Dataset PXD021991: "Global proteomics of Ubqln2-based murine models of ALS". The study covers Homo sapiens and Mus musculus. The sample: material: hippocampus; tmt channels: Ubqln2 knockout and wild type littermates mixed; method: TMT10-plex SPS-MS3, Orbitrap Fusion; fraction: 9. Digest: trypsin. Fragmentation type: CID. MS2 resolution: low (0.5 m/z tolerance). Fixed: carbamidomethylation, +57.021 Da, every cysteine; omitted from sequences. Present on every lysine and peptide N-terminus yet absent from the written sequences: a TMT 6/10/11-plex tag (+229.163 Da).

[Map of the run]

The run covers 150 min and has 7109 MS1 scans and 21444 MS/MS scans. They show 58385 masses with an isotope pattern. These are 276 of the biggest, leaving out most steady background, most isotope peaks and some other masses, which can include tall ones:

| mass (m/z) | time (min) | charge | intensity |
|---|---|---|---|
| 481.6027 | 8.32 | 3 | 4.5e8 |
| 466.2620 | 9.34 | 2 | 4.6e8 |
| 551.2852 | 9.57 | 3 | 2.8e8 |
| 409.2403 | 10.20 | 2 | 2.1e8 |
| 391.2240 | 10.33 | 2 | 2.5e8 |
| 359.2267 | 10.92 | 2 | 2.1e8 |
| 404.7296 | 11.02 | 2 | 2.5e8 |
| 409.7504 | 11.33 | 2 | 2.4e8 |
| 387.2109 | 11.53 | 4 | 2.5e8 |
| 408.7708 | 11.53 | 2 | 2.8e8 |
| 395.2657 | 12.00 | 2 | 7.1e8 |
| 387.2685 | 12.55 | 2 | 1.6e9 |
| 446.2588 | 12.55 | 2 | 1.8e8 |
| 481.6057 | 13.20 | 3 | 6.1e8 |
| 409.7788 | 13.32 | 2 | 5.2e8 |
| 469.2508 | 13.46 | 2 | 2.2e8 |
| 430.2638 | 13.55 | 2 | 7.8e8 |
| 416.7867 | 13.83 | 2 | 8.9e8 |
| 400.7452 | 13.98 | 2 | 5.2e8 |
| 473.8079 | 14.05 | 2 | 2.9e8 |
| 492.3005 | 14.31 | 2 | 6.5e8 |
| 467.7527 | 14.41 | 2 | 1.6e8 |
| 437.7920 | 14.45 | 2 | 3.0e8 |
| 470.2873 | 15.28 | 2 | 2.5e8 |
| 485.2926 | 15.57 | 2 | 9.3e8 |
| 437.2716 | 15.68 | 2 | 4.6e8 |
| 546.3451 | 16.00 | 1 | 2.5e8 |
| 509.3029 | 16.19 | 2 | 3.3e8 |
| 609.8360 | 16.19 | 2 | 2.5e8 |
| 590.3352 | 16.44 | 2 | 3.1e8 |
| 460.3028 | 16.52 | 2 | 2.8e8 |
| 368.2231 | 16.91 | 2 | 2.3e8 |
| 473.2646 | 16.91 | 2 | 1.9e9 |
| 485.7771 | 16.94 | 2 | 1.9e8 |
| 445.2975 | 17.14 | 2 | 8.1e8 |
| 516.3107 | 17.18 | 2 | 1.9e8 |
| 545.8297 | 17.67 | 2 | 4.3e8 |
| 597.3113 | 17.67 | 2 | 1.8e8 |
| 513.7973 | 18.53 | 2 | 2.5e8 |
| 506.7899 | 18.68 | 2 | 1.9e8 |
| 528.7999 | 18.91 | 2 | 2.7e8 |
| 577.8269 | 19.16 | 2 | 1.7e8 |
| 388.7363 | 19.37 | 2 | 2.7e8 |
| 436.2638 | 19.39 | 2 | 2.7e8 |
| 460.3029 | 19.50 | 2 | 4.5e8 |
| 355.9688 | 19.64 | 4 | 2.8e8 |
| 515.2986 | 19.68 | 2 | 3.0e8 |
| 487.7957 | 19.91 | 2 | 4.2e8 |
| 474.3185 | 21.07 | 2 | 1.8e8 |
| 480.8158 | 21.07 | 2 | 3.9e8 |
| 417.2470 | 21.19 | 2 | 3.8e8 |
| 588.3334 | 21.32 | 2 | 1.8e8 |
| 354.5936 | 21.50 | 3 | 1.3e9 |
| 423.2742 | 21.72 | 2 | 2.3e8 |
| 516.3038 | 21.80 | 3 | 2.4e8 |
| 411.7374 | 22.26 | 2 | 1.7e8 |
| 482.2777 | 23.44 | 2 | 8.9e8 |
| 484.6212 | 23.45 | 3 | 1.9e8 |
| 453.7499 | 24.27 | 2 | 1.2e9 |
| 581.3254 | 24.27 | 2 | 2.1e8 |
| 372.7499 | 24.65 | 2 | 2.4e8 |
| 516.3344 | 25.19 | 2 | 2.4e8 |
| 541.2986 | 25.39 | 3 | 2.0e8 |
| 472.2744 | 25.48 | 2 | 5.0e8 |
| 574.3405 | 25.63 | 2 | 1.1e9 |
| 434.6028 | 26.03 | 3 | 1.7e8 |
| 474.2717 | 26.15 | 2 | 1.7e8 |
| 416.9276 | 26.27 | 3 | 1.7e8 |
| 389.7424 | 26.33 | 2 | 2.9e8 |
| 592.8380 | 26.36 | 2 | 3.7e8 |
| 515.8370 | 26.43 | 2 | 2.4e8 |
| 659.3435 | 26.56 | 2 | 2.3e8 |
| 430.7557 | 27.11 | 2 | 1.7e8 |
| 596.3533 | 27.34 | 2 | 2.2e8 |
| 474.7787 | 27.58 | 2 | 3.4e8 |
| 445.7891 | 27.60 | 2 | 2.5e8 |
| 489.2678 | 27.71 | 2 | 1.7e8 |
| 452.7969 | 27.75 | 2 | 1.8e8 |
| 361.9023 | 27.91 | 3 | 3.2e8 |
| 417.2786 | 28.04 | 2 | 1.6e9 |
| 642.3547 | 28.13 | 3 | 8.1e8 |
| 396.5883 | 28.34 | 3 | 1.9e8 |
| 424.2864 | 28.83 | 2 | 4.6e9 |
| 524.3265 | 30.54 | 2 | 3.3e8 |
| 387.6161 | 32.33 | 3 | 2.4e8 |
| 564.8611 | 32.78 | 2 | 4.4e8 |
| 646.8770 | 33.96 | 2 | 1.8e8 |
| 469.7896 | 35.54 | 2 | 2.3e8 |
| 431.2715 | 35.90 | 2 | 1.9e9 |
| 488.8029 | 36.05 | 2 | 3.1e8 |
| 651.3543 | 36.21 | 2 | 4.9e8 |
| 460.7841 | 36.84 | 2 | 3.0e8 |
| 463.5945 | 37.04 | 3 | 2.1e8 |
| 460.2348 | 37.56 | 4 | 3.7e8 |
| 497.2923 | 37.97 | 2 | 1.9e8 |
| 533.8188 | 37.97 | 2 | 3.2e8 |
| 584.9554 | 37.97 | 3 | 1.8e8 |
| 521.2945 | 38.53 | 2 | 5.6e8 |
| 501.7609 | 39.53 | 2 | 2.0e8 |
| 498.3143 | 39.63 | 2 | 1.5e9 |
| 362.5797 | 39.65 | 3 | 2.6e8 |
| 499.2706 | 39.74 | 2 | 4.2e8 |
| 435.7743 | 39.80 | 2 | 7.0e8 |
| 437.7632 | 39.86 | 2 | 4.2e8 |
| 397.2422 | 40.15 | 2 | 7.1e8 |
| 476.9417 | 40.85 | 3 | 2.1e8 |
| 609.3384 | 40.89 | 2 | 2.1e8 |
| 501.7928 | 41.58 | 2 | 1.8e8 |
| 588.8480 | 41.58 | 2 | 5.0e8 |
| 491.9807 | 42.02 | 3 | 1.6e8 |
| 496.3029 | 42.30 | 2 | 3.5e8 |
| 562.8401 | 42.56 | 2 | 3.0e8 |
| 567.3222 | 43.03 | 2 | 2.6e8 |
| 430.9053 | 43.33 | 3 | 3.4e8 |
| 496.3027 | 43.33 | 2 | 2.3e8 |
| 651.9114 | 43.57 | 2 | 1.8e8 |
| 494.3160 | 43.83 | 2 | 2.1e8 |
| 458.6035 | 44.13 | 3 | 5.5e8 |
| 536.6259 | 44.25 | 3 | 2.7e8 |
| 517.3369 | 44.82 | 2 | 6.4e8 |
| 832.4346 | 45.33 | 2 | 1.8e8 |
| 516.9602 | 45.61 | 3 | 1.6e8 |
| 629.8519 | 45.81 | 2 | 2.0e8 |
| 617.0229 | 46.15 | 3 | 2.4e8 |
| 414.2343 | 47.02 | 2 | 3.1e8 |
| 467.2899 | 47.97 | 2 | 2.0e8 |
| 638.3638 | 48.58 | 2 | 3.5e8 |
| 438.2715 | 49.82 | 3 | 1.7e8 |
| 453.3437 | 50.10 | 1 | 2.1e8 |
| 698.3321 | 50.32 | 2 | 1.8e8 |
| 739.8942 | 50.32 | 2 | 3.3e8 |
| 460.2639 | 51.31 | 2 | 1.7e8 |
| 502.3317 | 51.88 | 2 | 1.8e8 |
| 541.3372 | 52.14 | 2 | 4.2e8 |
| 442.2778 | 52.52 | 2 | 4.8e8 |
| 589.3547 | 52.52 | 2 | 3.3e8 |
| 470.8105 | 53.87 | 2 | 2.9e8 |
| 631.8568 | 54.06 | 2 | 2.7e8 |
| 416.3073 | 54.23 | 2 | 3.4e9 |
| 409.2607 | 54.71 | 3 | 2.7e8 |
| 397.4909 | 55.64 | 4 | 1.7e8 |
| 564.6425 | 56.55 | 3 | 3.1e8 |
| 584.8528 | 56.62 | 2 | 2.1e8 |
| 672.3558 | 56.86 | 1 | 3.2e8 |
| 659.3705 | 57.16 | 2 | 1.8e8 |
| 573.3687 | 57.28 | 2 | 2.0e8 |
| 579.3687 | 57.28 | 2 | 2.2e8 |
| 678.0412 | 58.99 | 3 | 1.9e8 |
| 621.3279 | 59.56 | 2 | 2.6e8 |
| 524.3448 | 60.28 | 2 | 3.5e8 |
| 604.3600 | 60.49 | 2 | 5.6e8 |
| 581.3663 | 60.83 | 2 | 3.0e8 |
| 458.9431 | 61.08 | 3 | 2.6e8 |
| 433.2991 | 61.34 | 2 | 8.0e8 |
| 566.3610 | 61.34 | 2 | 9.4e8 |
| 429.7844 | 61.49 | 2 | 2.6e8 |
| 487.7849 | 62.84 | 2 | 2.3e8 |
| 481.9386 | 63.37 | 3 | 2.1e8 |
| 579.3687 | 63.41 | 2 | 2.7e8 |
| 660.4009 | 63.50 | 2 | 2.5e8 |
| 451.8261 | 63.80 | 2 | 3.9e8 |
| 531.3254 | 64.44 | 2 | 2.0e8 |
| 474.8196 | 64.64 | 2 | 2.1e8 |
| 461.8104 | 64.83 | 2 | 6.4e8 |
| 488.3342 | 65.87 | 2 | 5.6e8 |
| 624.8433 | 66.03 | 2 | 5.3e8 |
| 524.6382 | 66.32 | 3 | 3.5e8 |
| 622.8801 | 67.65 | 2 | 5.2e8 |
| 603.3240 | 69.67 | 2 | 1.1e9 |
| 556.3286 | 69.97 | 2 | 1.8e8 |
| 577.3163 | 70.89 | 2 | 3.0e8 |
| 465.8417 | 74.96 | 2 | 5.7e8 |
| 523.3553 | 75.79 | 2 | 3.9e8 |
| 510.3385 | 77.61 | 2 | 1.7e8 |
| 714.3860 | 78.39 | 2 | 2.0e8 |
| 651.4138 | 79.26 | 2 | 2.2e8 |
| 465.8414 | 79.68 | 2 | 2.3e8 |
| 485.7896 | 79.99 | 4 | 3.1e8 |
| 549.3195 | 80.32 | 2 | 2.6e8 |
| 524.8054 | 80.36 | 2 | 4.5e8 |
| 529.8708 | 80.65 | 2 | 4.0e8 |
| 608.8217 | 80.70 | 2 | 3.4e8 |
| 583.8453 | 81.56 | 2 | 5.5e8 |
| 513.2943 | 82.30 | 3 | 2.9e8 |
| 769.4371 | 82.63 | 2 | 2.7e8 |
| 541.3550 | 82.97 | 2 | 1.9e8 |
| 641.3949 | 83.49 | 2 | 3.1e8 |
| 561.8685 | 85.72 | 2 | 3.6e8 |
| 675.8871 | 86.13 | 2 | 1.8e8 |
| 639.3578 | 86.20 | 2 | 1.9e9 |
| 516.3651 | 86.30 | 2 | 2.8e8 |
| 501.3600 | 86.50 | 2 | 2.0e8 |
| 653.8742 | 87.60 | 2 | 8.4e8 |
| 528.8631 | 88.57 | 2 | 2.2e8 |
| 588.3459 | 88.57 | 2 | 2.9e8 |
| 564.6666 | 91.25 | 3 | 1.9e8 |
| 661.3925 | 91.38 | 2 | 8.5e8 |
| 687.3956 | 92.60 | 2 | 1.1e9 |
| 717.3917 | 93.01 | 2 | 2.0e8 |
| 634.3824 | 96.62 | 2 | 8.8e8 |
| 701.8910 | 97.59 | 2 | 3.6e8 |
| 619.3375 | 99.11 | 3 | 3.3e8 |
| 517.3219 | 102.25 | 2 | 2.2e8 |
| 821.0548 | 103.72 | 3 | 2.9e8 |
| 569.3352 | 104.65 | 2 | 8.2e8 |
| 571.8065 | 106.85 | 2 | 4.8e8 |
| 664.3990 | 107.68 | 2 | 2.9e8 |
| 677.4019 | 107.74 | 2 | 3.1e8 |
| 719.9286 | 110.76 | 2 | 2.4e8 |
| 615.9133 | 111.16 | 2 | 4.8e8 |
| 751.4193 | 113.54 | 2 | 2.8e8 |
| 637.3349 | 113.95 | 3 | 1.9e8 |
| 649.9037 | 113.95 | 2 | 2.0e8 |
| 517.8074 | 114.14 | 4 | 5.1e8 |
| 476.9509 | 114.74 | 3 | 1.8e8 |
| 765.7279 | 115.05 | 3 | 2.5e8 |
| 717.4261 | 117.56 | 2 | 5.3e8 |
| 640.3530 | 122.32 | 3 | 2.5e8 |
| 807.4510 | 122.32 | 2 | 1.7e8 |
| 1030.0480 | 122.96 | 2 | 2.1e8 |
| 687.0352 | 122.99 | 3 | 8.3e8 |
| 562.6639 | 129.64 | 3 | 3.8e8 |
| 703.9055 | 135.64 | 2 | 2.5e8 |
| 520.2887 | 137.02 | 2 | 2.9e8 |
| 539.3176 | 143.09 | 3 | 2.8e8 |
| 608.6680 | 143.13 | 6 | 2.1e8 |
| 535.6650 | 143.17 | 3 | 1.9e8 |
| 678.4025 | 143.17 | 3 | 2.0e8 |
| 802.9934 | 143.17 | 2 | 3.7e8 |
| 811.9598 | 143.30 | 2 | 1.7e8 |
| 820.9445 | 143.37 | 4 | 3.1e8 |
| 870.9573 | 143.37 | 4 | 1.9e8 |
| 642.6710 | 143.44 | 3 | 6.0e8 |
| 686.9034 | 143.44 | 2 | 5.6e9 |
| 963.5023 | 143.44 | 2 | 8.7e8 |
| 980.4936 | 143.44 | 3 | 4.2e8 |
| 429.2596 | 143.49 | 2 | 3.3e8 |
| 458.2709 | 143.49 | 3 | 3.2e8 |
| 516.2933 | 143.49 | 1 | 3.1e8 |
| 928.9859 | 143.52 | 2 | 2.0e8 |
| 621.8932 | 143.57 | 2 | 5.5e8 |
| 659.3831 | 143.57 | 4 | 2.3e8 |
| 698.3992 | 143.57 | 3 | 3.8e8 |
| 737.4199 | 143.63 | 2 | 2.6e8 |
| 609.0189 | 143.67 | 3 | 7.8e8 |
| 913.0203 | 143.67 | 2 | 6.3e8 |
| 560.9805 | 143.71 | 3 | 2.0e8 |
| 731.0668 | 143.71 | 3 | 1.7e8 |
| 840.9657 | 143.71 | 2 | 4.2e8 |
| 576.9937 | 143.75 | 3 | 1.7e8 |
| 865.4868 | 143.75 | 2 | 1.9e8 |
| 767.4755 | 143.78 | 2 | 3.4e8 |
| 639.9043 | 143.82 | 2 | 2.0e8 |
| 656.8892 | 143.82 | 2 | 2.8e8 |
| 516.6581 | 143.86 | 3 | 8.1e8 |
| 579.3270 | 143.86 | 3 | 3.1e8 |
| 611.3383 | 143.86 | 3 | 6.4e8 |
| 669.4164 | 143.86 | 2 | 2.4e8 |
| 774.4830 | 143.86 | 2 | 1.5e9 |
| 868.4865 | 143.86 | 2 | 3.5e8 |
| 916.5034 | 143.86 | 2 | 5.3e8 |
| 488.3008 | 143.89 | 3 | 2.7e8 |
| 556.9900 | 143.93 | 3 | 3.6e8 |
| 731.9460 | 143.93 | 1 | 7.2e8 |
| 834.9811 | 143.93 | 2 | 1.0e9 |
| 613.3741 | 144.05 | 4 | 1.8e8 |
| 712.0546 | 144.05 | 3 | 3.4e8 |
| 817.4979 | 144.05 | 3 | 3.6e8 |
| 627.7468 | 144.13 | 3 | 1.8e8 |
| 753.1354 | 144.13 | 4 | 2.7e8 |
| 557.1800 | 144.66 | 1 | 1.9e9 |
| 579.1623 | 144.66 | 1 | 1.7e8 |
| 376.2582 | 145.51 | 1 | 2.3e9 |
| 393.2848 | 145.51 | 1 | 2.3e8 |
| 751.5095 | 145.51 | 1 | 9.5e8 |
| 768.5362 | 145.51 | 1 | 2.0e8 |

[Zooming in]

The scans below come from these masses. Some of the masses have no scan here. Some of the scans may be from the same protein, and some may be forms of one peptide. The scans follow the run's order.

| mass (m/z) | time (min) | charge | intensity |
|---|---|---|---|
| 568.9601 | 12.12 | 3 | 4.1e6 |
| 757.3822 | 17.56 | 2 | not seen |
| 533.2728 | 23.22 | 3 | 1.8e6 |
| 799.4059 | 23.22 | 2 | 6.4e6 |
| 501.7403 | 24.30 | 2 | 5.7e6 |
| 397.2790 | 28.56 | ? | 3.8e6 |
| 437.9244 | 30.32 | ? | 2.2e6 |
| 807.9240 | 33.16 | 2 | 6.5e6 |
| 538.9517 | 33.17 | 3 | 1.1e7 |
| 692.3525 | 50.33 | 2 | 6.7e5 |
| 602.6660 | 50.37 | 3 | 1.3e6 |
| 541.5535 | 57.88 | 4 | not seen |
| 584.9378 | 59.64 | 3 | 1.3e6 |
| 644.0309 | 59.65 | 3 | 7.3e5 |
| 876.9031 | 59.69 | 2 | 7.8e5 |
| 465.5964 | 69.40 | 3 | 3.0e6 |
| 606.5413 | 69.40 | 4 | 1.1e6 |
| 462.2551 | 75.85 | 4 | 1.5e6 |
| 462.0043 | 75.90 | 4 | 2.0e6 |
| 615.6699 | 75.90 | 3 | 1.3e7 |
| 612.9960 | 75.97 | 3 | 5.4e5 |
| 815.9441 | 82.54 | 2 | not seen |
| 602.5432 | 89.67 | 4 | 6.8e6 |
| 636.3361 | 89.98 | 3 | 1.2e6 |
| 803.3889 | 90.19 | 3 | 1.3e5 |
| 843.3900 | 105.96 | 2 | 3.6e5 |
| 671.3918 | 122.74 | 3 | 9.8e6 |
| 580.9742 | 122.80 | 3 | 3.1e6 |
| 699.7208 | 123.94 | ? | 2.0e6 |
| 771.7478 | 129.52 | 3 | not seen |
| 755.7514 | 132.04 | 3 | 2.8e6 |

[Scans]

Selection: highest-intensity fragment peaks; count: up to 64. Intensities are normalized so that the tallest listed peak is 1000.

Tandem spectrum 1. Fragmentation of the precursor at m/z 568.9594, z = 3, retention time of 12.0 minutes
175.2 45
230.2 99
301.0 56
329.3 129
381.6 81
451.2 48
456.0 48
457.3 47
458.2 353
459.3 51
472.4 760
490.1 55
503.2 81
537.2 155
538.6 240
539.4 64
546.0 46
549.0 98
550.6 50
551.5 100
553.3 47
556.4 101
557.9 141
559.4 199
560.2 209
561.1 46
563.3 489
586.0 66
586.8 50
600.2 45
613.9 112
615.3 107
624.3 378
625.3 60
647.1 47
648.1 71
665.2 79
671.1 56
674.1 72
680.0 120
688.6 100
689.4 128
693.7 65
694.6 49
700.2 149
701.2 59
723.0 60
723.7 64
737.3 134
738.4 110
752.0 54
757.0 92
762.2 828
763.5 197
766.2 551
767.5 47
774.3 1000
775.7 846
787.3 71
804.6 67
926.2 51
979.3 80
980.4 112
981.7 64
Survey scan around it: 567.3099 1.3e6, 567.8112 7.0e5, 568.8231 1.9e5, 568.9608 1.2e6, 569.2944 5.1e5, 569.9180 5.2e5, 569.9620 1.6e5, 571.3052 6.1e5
Peak labels:
  175.2 y1
  665.2 y6
  762.2 y7
  381.6 y7++
  503.2 y9++
  560.2 y10++
  624.3 y11++
  688.6 y12++
  329.3 b1
  458.2 b2
  700.2 b4
  787.3 b5
  472.4 b6++
  613.9 b9++
  693.7 b10++
  737.3 b11++
  766.2 b12++
  615.3 y11-H2O++
  680.0 y12-H2O++
  757.0 b12-H2O++
  563.3 parent-H2O+++
  459.3 b2 M+1
  701.2 b4 M+1
Leading candidate: VEQNSRPVSCSGR
Confidence in the match: 99%

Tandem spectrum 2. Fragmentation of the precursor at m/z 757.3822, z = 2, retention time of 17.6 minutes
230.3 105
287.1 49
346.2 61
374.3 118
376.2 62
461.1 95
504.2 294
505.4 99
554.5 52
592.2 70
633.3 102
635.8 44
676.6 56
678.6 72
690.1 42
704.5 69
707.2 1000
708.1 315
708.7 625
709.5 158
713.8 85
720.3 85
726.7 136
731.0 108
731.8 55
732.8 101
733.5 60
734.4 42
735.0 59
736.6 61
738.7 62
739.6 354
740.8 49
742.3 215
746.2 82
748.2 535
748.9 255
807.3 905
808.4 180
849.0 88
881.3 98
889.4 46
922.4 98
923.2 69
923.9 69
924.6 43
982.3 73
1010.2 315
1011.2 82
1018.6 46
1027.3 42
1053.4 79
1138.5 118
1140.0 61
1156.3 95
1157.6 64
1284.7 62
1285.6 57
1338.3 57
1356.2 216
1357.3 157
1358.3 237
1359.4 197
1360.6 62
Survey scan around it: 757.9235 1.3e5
Peak labels:
  376.2 y1
  504.2 y2
  633.3 y3
  720.3 y4
  807.3 y5
  922.4 y6
  1053.4 y7
  287.1 b1
  374.3 b2
  461.1 b3
  592.2 b4
  707.2 b5
  881.3 b7
  1010.2 b8
  1138.5 b9
  346.2 a2
  982.3 a8
  748.2 parent-H2O++
  505.4 y2 M+1
  708.1 b5 M+1
  808.4 y5 M+1
  923.2 y6 M+1
  1011.2 b8 M+1
Leading candidate: GSSMDSSEQK
Confidence in the match: 99%

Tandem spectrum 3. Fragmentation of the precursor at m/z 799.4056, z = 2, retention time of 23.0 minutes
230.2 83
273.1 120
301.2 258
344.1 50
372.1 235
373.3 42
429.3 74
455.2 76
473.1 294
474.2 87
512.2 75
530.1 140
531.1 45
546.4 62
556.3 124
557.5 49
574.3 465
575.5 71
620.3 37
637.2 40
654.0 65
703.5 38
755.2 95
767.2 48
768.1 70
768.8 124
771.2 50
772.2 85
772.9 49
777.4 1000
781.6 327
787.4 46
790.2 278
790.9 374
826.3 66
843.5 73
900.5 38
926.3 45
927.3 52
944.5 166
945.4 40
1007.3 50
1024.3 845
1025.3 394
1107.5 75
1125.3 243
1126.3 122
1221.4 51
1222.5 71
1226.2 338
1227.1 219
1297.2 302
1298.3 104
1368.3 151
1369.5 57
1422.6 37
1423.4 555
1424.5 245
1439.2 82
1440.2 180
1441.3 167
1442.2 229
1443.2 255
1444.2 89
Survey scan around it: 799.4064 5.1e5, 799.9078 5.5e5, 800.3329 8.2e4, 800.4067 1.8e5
Peak labels:
  654.0 y5
  755.2 y6
  826.3 y7
  927.3 y8
  1024.3 y9
  1125.3 y10
  1226.2 y11
  1297.2 y12
  301.2 b1
  372.1 b2
  473.1 b3
  574.3 b4
  772.2 b6
  843.5 b7
  944.5 b8
  1107.5 b9
  1221.4 b10
  1423.4 b12
  637.2 y5-NH3
  1007.3 y9-NH3
  455.2 b3-H2O
  556.3 b4-H2O
  926.3 b8-H2O
  273.1 a1
  344.1 a2
  546.4 a4
  790.2 parent-H2O++
  373.3 b2 M+1
  474.2 b3 M+1
  557.5 b4-H2O M+1
  945.4 b8 M+1
  1025.3 y9 M+1
  1126.3 y10 M+1
  1227.1 y11 M+1
  1298.3 y12 M+1
  1424.5 b12 M+1
Leading candidate: AATTPTATYNSDR
Confidence in the match: 99%

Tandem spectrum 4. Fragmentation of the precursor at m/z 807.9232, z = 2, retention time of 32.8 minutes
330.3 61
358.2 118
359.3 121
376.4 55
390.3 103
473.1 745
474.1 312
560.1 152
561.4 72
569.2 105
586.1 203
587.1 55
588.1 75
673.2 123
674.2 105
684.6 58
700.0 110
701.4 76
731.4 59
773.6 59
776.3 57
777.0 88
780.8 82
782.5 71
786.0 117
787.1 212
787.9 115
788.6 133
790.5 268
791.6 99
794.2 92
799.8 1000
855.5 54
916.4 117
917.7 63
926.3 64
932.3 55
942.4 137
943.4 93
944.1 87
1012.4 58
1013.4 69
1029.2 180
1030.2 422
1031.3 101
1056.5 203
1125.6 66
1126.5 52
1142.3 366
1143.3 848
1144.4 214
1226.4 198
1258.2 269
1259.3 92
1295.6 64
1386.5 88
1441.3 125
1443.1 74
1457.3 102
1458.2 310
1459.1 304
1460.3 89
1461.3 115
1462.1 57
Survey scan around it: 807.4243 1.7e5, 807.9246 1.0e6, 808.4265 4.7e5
Peak labels:
  390.3 y3
  586.1 y5
  700.0 y6
  942.4 y8
  1142.3 y10
  358.2 b1
  473.1 b2
  560.1 b3
  673.2 b4
  787.1 b5
  1029.2 b7
  569.2 y5-NH3
  1125.6 y10-NH3
  1012.4 b7-NH3
  1295.6 b10-NH3
  799.8 parent-NH3++
  474.1 b2 M+1
  587.1 y5 M+1
  943.4 y8 M+1
Leading candidate: QDSLNQNPVSQR
Confidence in the match: 99%

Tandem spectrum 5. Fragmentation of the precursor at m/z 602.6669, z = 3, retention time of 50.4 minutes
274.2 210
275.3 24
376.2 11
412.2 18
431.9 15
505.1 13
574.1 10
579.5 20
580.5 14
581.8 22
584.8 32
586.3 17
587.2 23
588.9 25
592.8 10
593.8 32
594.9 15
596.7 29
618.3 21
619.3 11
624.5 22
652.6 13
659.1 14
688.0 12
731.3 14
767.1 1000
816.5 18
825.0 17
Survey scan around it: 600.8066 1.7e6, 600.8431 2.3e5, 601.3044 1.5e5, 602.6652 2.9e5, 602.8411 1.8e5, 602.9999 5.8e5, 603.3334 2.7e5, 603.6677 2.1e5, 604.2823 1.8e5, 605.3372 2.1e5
Peak labels:
  274.2 y2
  588.9 b11++
  624.5 b12++
  767.1 b15++
Leading candidate: GRPGPEGAGPAAGLDVR
Confidence in the match: 90%

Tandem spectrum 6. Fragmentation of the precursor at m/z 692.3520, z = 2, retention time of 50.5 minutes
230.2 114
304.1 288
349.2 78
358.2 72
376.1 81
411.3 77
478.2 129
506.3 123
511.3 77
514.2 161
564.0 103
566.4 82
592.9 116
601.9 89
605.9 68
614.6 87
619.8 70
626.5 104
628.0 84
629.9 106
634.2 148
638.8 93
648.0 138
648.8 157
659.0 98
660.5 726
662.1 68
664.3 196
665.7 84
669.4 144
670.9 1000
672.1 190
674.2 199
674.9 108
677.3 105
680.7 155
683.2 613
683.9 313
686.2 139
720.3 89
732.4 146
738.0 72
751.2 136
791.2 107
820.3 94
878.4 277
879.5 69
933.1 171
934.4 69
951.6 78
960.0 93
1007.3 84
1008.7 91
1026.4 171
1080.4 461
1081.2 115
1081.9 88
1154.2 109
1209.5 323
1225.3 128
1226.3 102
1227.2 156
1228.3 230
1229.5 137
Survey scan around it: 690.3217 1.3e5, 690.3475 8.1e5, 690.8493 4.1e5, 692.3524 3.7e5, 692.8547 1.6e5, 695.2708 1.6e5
Peak labels:
  304.1 y2
  720.3 y6
  791.2 y7
  878.4 y8
  1007.3 y9
  506.3 b2
  664.3 b4
  751.2 b5
  951.6 b7
  1080.4 b8
  1209.5 b9
  820.3 b6-H2O
  349.2 a1
  478.2 a2
  683.2 parent-H2O++
  879.5 y8 M+1
Leading candidate: FESASSIEER
Confidence in the match: 99%

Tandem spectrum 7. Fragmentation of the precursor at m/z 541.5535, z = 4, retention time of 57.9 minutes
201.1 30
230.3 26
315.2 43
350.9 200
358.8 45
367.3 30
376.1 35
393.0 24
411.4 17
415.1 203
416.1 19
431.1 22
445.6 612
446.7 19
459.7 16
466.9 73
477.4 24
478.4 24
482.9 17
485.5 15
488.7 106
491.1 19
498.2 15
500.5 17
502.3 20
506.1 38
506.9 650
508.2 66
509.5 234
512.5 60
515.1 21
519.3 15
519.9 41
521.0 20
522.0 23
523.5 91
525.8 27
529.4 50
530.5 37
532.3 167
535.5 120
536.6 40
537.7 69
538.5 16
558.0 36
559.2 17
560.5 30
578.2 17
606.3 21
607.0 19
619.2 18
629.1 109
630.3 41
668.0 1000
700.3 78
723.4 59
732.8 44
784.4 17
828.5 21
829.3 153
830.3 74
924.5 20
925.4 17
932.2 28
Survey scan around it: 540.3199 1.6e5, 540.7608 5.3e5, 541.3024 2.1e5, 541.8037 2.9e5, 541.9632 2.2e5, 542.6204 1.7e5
Peak labels:
  376.1 y1
  668.0 y7++
  445.6 y7+++
  488.7 y8+++
  629.1 b5
  700.3 b6
  350.9 b6++
  829.3 b7
  415.1 b7++
  630.3 b5 M+1
  830.3 b7 M+1
Leading candidate: AADAAAEPYPEDKK
Confidence in the match: 99%

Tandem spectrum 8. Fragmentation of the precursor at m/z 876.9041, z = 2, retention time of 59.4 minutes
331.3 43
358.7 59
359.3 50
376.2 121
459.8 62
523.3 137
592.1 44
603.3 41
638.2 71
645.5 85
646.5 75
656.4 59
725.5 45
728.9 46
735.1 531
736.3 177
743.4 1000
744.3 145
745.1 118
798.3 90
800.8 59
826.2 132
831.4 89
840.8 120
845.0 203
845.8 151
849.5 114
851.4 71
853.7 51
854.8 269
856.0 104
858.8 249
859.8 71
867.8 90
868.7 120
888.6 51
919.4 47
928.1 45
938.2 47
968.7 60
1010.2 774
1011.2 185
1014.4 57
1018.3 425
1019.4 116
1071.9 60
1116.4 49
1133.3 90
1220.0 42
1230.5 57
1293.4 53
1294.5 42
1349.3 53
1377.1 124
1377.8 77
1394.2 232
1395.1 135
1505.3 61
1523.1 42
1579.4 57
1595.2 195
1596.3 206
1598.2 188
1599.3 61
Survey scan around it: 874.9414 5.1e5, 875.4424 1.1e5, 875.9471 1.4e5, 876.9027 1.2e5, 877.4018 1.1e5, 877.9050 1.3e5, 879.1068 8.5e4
Peak labels:
  376.2 y1
  523.3 y2
  743.4 y4
  1018.3 y6
  1133.3 y7
  1293.4 y8
  1394.2 y9
  735.1 b4
  1010.2 b6
  1230.5 b8
  1116.4 y7-NH3
  592.1 a3
  867.8 parent-H2O++
  868.7 parent-NH3++
  736.3 b4 M+1
  744.3 y4 M+1
  1011.2 b6 M+1
  1019.4 y6 M+1
  1294.5 y8 M+1
  1395.1 y9 M+1
Leading candidate: ETCDCDGYFK
Confidence in the match: 99%

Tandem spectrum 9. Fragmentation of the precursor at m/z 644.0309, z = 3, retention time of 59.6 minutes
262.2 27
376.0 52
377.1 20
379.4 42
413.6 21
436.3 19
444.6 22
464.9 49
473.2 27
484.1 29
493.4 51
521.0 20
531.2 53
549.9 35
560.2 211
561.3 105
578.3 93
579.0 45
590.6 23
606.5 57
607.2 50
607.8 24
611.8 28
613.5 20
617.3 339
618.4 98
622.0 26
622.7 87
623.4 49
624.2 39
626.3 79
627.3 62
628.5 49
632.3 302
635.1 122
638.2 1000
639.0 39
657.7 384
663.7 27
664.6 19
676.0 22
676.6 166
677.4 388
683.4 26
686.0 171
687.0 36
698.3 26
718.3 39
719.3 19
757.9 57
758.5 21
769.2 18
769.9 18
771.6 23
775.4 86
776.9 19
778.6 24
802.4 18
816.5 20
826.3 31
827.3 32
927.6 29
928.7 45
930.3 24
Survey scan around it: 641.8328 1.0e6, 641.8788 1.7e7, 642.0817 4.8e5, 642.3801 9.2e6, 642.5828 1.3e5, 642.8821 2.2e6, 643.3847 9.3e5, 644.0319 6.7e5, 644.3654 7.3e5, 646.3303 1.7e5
Peak labels:
  376.0 y1
  560.2 y3
  617.3 y4
  718.3 y5
  775.4 y6
  698.3 b6
  826.3 b8
  927.6 b9
  578.3 b13++
  657.7 b15++
  686.0 b16++
  676.6 b16-H2O++
  638.2 parent-H2O+++
  561.3 y3 M+1
  618.4 y4 M+1
  719.3 y5 M+1
Leading candidate: VAAGVAGATGGGGGTGPSK
Confidence in the match: 99%

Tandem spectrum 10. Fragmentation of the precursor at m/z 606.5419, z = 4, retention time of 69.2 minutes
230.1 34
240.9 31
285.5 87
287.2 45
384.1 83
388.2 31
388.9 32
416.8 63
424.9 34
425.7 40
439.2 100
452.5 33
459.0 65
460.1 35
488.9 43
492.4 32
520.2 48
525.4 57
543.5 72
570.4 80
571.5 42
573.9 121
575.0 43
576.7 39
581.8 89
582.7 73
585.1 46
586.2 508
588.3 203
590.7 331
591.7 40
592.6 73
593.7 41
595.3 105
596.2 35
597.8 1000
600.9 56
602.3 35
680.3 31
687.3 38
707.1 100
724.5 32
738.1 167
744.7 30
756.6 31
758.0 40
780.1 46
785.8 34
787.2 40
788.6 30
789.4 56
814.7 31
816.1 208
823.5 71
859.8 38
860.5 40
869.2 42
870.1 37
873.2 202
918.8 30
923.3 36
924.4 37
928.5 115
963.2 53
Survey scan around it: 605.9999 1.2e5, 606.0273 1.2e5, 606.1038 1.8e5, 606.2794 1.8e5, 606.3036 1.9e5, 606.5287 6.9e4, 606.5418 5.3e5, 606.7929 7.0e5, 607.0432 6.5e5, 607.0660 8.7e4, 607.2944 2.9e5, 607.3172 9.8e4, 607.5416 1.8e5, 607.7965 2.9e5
Peak labels:
  588.3 y4
  687.3 y5
  738.1 y11++
  816.1 y13++
  873.2 y14++
  923.3 y15++
  384.1 b2
  707.1 y18-H2O+++
Leading candidate: GPPPTNGVM(ox)HVDECVEFHR
Confidence in the match: 99%

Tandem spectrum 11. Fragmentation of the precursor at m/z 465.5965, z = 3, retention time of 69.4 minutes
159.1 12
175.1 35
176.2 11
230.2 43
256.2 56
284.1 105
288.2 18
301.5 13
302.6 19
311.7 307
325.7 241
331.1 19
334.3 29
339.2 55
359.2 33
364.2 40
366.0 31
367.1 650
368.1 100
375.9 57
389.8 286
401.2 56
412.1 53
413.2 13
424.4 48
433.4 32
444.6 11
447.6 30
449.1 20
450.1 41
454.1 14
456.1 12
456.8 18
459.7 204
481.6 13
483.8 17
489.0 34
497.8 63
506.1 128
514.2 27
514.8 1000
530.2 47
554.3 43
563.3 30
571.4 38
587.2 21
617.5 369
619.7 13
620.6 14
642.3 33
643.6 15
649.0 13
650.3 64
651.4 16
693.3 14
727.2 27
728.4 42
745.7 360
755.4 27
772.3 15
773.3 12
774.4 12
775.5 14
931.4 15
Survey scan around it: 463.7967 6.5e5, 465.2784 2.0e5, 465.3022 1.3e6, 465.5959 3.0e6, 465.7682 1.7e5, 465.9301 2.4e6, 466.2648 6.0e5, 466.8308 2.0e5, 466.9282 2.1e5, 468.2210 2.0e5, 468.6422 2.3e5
Peak labels:
  175.1 y1
  401.2 y3
  530.2 y4
  931.4 y7
  514.8 y8++
  367.1 b1
  650.3 b3
  325.7 b3++
  389.8 b4++
  433.4 b5++
  497.8 b6++
  554.3 b7++
  339.2 a1
  506.1 y8-NH3++ or y8-H2O++
  459.7 parent-H2O+++
  368.1 b1 M+1
  651.4 b3 M+1
Leading candidate: HPWQSELLR
Confidence in the match: 99%

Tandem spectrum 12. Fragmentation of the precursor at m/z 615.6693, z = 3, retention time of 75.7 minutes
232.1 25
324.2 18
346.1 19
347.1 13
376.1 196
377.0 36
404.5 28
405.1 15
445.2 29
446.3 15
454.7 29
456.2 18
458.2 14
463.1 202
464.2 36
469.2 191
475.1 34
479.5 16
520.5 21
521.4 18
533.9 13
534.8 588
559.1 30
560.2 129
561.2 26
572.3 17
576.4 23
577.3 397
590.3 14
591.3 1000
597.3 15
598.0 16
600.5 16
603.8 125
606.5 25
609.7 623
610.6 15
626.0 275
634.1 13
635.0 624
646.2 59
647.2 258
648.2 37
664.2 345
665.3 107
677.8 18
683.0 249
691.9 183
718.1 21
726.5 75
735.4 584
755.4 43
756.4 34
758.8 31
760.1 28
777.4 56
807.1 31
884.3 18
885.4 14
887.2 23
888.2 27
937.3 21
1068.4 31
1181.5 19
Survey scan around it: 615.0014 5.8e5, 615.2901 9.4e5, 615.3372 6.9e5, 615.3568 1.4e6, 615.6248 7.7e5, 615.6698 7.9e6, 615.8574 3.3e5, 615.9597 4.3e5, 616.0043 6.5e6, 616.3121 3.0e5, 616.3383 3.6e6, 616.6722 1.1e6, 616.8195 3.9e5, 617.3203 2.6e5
Peak labels:
  376.1 y1
  463.1 y2
  232.1 y2++
  577.3 y3
  664.2 y4
  777.4 y5
  454.7 y6++
  404.5 b5++
  937.3 b6
  469.2 b6++
  1068.4 b7
  534.8 b7++
  1181.5 b8
  591.3 b8++
  635.0 b9++
  691.9 b10++
  735.4 b11++
  445.2 y2-H2O
  559.1 y3-H2O
  560.2 y3-NH3
  646.2 y4-H2O
  647.2 y4-NH3
  683.0 b10-H2O++
  626.0 b9-H2O++ or b9-NH3++
  609.7 parent-H2O+++
  377.0 y1 M+1
  464.2 y2 M+1
  561.2 y3-NH3 M+1
  648.2 y4-NH3 M+1
  665.3 y4 M+1
Leading candidate: HQEALEMISNSK
Confidence in the match: 99%

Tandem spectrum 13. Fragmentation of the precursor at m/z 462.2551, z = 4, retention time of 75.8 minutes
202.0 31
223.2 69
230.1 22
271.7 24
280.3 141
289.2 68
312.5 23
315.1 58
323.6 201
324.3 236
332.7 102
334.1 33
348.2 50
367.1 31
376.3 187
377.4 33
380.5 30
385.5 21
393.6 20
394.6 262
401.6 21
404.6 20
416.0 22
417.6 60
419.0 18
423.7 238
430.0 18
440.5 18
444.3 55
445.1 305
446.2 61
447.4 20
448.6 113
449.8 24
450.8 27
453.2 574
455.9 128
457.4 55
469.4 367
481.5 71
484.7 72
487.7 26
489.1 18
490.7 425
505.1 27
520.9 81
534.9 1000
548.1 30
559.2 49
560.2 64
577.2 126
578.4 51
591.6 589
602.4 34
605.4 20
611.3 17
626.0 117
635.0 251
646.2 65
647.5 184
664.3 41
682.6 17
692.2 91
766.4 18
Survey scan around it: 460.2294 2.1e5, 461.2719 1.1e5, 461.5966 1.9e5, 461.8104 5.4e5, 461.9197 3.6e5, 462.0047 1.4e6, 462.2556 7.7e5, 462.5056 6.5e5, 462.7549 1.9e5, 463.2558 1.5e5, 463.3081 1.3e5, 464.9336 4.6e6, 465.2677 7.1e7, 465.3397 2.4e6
Peak labels:
  376.3 y1
  577.2 y3
  664.3 y4
  332.7 y4++
  367.1 b1
  469.4 b6++
  534.9 b7++
  591.6 b8++
  635.0 b9++
  692.2 b10++
  647.5 y4-NH3
  626.0 b9-H2O++
  377.4 y1 M+1
  578.4 y3 M+1
Leading candidate: HQEALEMISNSK as its M+1 isotope
Confidence in the match: 99%

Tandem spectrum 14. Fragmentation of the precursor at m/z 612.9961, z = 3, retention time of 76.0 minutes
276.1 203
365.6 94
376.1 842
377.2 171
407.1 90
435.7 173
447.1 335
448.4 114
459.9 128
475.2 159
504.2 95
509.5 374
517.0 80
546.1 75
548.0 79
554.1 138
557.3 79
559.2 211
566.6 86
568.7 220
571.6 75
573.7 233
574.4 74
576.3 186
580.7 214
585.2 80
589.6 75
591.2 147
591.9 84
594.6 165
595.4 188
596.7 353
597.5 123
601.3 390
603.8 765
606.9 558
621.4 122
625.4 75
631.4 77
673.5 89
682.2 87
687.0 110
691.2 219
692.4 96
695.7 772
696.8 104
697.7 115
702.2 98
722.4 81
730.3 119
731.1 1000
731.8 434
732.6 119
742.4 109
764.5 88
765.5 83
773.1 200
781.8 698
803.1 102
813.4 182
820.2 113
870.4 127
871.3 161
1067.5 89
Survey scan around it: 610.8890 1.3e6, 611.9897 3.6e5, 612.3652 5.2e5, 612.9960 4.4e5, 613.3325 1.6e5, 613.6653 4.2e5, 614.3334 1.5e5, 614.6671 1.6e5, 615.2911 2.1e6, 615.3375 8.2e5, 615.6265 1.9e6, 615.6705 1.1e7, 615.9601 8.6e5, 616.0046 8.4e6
Peak labels:
  376.1 y1
  447.1 y2
  576.3 y3
  691.2 y4
  820.2 y5
  548.0 y8++
  742.4 b6
  813.4 b7
  407.1 b7++
  870.4 b8
  435.7 b8++
  509.5 b9++
  573.7 b10++
  631.4 b11++
  695.7 b12++
  731.1 b13++
  559.2 y3-NH3
  625.4 y10-H2O++
  722.4 b13-H2O++
  606.9 parent-H2O+++
  377.2 y1 M+1
Leading candidate: ATPATAAGFEDEAK
Confidence in the match: 99%

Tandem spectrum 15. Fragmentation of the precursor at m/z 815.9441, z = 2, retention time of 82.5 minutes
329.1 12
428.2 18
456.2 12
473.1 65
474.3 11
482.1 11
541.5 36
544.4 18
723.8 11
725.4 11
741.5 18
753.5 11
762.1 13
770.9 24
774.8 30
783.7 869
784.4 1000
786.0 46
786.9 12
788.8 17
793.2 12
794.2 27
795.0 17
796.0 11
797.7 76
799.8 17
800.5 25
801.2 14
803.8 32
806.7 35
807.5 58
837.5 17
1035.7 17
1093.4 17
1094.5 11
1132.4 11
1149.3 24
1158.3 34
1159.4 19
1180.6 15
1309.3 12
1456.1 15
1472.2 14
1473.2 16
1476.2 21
Peak labels:
  794.2 y6
  806.7 parent-H2O++
Leading candidate: GPVQLIQQSEM(ox)R
Confidence in the match: 60%

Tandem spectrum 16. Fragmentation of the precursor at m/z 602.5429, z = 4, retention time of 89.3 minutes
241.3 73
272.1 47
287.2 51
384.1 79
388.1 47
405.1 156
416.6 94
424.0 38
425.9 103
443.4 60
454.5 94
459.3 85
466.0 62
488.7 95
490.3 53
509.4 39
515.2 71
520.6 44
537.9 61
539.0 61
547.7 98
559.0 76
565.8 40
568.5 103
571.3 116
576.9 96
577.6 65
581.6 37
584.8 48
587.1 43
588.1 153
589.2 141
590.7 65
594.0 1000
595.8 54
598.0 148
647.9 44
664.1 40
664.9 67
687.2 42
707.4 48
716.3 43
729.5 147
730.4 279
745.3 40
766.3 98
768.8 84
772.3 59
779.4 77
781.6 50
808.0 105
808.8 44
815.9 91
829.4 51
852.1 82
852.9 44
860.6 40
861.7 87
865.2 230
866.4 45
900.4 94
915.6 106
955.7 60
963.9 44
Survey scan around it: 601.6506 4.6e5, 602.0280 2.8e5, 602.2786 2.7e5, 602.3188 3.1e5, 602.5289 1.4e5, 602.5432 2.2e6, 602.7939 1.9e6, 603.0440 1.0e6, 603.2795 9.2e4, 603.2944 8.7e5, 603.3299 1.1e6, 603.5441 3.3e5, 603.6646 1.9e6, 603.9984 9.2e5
Compared with scan 10, the neutral mass is about 16.00 Da lighter. Shared peaks include that scan's y4 and y5. Moved by the same mass, divided by the ion's charge: that scan's y13++ to 808.0, y14++ to 865.2, y15++ to 915.6.
Peak labels:
  459.3 y3
  588.1 y4
  687.2 y5
  488.7 y7++
  595.8 y9++
  779.4 y12++
  808.0 y13++
  865.2 y14++
  576.9 y14+++
  915.6 y15++
  287.2 b1
  425.9 b7++
  716.3 b12++
  829.4 y6-H2O
  852.1 b14-H2O++
  571.3 y4-NH3 or y14-H2O+++
Leading candidate: GPPPTNGVMHVDECVEFHR
Confidence in the match: 99%

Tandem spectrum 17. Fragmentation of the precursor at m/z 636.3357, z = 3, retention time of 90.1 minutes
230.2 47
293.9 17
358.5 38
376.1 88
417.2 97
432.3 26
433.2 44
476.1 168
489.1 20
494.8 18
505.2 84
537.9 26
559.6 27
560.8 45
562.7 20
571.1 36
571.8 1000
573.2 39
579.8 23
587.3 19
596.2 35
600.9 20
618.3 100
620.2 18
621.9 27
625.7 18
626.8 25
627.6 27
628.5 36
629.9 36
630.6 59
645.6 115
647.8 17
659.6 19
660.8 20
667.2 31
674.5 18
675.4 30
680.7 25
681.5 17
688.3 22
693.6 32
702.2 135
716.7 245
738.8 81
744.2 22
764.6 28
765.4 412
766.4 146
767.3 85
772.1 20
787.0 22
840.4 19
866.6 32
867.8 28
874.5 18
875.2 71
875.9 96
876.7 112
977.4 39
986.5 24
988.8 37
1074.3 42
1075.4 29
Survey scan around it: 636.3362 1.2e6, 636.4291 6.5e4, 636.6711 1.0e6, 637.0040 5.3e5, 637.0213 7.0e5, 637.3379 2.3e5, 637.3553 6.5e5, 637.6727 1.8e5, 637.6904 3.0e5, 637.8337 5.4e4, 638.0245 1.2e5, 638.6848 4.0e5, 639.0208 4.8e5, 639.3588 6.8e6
Peak labels:
  618.3 y5
  765.4 y6
  977.4 y8
  1074.3 y9
  537.9 y9++
  716.7 y10++
  476.1 b2
  417.2 b3++
  571.8 b6++
  645.6 b7++
  787.0 b10++
  766.4 y6 M+1
  1075.4 y9 M+1
Leading candidate: MDKPPDFPVSCR
Confidence in the match: 99%

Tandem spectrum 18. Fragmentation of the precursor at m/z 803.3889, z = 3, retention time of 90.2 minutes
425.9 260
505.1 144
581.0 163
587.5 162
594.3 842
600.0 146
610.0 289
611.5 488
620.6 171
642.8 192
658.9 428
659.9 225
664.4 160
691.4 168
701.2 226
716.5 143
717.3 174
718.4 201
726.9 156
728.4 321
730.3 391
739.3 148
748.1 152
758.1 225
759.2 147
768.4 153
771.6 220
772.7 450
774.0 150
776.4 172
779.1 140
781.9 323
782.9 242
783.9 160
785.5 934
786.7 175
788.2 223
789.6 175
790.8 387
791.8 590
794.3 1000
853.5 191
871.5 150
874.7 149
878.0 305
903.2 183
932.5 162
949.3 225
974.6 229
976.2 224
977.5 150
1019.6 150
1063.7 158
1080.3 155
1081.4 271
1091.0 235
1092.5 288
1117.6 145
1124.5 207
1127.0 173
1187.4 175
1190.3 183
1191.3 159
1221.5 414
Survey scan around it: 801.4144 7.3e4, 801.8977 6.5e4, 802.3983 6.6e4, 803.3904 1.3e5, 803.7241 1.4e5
Peak labels:
  976.2 y7
  1190.3 y9
  664.4 y10++
  730.3 y11++
  779.1 y12++
  949.3 b8
  1080.3 b9
  658.9 b11++
  716.5 b12++
  1191.3 y9 M+1
Leading candidate: GPPPTNGVMHVDECVEFHR as its M+1 isotope
Confidence in the match: 40%

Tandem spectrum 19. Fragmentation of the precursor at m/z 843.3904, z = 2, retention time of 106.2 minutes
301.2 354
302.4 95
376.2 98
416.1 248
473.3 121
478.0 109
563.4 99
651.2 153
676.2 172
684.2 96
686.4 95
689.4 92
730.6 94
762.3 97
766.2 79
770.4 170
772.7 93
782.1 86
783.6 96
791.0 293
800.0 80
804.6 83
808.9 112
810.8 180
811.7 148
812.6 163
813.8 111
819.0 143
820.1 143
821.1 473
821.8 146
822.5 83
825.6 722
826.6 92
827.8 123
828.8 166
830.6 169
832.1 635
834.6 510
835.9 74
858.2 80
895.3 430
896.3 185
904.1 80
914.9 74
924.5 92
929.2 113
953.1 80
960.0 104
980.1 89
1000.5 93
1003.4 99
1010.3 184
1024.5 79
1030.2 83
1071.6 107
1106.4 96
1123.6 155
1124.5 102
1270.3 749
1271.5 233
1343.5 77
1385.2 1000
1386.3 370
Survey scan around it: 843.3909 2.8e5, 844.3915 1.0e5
Peak labels:
  301.2 y3
  416.1 y4
  676.2 y6
  791.0 y7
  904.1 y8
  782.1 b5
  895.3 b6
  1010.3 b7
  1123.6 b8
  1270.3 b9
  1106.4 b8-NH3
  834.6 parent-H2O++
  896.3 b6 M+1
  1124.5 b8 M+1
Leading candidate: M(ox)FGSNLDLM(ox)DPGQ
Confidence in the match: 99%

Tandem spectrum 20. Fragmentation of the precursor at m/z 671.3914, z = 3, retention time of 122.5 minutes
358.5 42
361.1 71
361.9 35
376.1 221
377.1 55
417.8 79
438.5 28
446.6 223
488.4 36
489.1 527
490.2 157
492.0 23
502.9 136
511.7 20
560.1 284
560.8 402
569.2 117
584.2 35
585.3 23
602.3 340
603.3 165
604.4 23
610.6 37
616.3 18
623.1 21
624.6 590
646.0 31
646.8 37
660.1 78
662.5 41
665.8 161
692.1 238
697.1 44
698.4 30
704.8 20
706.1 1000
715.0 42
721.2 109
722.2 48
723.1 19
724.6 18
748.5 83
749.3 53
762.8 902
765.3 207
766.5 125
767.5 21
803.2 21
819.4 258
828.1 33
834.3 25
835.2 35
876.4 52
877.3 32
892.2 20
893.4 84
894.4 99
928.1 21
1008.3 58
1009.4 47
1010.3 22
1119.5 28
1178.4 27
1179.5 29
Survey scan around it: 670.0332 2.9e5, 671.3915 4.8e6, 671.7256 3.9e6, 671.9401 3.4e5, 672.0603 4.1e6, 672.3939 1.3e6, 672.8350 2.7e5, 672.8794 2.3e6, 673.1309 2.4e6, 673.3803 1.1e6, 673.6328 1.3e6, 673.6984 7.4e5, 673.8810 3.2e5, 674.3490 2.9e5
Peak labels:
  376.1 y1
  489.1 y2
  602.3 y3
  765.3 y4
  893.4 y5
  715.0 y10++
  584.2 b3
  721.2 b4
  361.1 b4++
  834.3 b5
  446.6 b6++
  502.9 b7++
  1119.5 b8
  560.8 b8++
  624.6 b9++
  706.1 b10++
  762.8 b11++
  876.4 y5-NH3
  377.1 y1 M+1
  490.2 y2 M+1
  603.3 y3 M+1
  722.2 b4 M+1
  766.5 y4 M+1
  877.3 y5-NH3 M+1
Leading candidate: QPEHLGLDQYIIK
Confidence in the match: 99%

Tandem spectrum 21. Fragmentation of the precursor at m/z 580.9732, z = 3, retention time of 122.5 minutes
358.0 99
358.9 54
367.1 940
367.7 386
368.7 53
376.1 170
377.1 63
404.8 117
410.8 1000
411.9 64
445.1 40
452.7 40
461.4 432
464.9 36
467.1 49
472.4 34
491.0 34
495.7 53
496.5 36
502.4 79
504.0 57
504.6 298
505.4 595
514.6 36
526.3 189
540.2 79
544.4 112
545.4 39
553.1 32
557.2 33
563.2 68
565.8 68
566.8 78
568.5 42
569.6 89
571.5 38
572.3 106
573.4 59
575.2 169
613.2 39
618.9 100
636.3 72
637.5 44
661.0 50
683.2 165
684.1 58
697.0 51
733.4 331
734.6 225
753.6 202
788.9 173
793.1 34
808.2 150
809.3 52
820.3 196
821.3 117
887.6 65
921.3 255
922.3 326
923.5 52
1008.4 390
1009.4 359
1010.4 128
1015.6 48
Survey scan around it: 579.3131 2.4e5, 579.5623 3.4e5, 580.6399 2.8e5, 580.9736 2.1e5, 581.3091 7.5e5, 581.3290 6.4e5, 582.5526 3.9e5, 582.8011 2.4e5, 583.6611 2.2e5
Peak labels:
  376.1 y1
  505.4 y2
  636.3 y3
  733.4 y4
  367.1 y4++
  820.3 y5
  410.8 y5++
  808.2 b5
  404.8 b5++
  921.3 b6
  461.4 b6++
  1008.4 b7
  504.6 b7++
  618.9 b9++
  683.2 b10++
  544.4 b8-H2O++
  575.2 parent-H2O+++
  809.3 b5 M+1
  821.3 y5 M+1
Leading candidate: GMNEFISPMEK
Confidence in the match: 99%

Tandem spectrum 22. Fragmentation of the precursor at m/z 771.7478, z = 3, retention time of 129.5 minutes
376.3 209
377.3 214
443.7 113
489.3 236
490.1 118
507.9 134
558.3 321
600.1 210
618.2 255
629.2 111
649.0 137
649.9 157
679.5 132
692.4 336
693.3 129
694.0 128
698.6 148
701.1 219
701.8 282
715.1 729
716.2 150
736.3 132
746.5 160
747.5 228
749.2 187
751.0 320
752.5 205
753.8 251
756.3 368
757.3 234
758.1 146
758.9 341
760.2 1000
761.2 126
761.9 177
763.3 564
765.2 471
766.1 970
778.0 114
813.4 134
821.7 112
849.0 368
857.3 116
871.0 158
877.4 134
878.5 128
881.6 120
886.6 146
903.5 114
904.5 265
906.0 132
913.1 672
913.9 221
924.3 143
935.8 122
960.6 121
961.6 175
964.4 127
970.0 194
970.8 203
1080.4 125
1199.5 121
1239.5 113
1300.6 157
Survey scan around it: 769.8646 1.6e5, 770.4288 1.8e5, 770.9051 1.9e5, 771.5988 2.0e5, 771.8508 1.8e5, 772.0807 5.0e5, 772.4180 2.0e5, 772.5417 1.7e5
Peak labels:
  376.3 y1
  489.3 y2
  618.2 y3
  765.2 y4
  857.3 y12++
  763.3 b4
  877.4 b5
  507.9 b6++
  558.3 b7++
  913.1 b13++
  692.4 b10-H2O++
Leading candidate: ELQYNHTGTQFFEIK
Confidence in the match: 99%

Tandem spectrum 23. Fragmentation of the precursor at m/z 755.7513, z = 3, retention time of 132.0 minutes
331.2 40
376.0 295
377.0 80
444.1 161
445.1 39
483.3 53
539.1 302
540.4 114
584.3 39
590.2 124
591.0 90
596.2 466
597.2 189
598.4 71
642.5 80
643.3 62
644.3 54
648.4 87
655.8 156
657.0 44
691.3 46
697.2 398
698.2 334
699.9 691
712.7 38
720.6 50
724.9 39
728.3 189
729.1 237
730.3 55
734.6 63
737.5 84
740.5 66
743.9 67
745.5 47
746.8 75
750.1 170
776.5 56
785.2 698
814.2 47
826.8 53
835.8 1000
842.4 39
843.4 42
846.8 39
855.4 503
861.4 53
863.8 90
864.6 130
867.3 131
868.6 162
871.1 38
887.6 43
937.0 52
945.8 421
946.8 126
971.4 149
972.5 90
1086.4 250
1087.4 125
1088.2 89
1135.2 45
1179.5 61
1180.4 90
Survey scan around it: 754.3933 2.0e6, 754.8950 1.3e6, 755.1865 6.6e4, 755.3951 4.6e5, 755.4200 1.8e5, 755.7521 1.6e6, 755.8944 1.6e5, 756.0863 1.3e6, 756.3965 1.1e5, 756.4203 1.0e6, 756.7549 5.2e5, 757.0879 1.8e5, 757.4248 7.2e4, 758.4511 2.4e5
Peak labels:
  376.0 y1
  539.1 y2
  596.2 y3
  697.2 y4
  867.3 y6
  1179.5 y10
  590.2 y10++
  331.2 b1
  444.1 b2
  842.4 b6
  971.4 b7
  1086.4 b8
  699.9 b12++
  728.3 b13++
  785.2 b14++
  835.8 b15++
  863.8 b16++
  945.8 b17++
  377.0 y1 M+1
  445.1 b2 M+1
  597.2 y3 M+1
  972.5 b7 M+1
  1087.4 b8 M+1
Leading candidate: TLPTLSEDPSGAGITGYK
Confidence in the match: 99%

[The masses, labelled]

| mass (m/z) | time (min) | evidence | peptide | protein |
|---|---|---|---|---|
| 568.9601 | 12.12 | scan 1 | VEQNSRPVSCSGR | Wasl |
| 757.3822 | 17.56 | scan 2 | GSSMDSSEQK | Arhgap12 |
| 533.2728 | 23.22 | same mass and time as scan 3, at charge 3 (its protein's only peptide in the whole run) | AATTPTATYNSDR | Cacng2 (rests on one peptide) |
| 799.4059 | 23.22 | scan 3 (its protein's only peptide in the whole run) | AATTPTATYNSDR | Cacng2 (rests on one peptide) |
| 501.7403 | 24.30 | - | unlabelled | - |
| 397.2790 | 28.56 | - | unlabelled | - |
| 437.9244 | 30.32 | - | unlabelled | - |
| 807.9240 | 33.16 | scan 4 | QDSLNQNPVSQR | Grin2a |
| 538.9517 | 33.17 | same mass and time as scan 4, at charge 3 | QDSLNQNPVSQR | Grin2a |
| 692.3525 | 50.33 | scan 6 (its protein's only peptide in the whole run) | FESASSIEER | Cwf19l2 (rests on one peptide) |
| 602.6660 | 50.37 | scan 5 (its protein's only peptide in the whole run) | GRPGPEGAGPAAGLDVR | Klf16 (rests on one peptide) |
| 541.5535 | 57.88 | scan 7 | AADAAAEPYPEDKK | Micu1 |
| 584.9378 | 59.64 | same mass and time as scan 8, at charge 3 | ETCDCDGYFK | Mpp3 |
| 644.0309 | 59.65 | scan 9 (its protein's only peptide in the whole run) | VAAGVAGATGGGGGTGPSK | Cbx6 (rests on one peptide) |
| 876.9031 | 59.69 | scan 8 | ETCDCDGYFK | Mpp3 |
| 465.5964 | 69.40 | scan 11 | HPWQSELLR | Kctd16 |
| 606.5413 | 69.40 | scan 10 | GPPPTNGVM(ox)HVDECVEFHR | Cyfip2 |
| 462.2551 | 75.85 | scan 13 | HQEALEMISNSK as its M+1 isotope | Scrn3 |
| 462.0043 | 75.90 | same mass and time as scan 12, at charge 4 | HQEALEMISNSK | Scrn3 |
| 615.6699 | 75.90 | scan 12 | HQEALEMISNSK | Scrn3 |
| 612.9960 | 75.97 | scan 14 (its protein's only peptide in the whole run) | ATPATAAGFEDEAK | Srebf2 (rests on one peptide) |
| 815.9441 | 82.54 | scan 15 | GPVQLIQQSEM(ox)R (uncertain) | Kctd16, if the peptide is right |
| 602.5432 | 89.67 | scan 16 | GPPPTNGVMHVDECVEFHR | Cyfip2 |
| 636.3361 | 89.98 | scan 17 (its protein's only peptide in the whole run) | MDKPPDFPVSCR | Katnal1 (rests on one peptide) |
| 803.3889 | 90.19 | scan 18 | GPPPTNGVMHVDECVEFHR as its M+1 isotope (only a guess) | Cyfip2, if the peptide is right |
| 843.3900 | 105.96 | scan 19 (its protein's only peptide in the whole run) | M(ox)FGSNLDLM(ox)DPGQ | Prkar2a (rests on one peptide) |
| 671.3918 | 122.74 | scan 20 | QPEHLGLDQYIIK | Micu1 |
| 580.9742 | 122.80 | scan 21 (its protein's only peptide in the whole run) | GMNEFISPMEK | Vps8 (rests on one peptide) |
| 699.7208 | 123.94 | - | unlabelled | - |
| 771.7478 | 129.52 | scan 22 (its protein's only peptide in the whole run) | ELQYNHTGTQFFEIK | Vash1 (rests on one peptide) |
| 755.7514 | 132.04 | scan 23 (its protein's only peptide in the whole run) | TLPTLSEDPSGAGITGYK | Trpv2 (rests on one peptide) |

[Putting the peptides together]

- Scans 7 and 20: 2 peptides of Calcium uptake protein 1, mitochondrial (Micu1, Q8VCX5). These scans cover residues 89-102 and 164-176 of its 477 residues.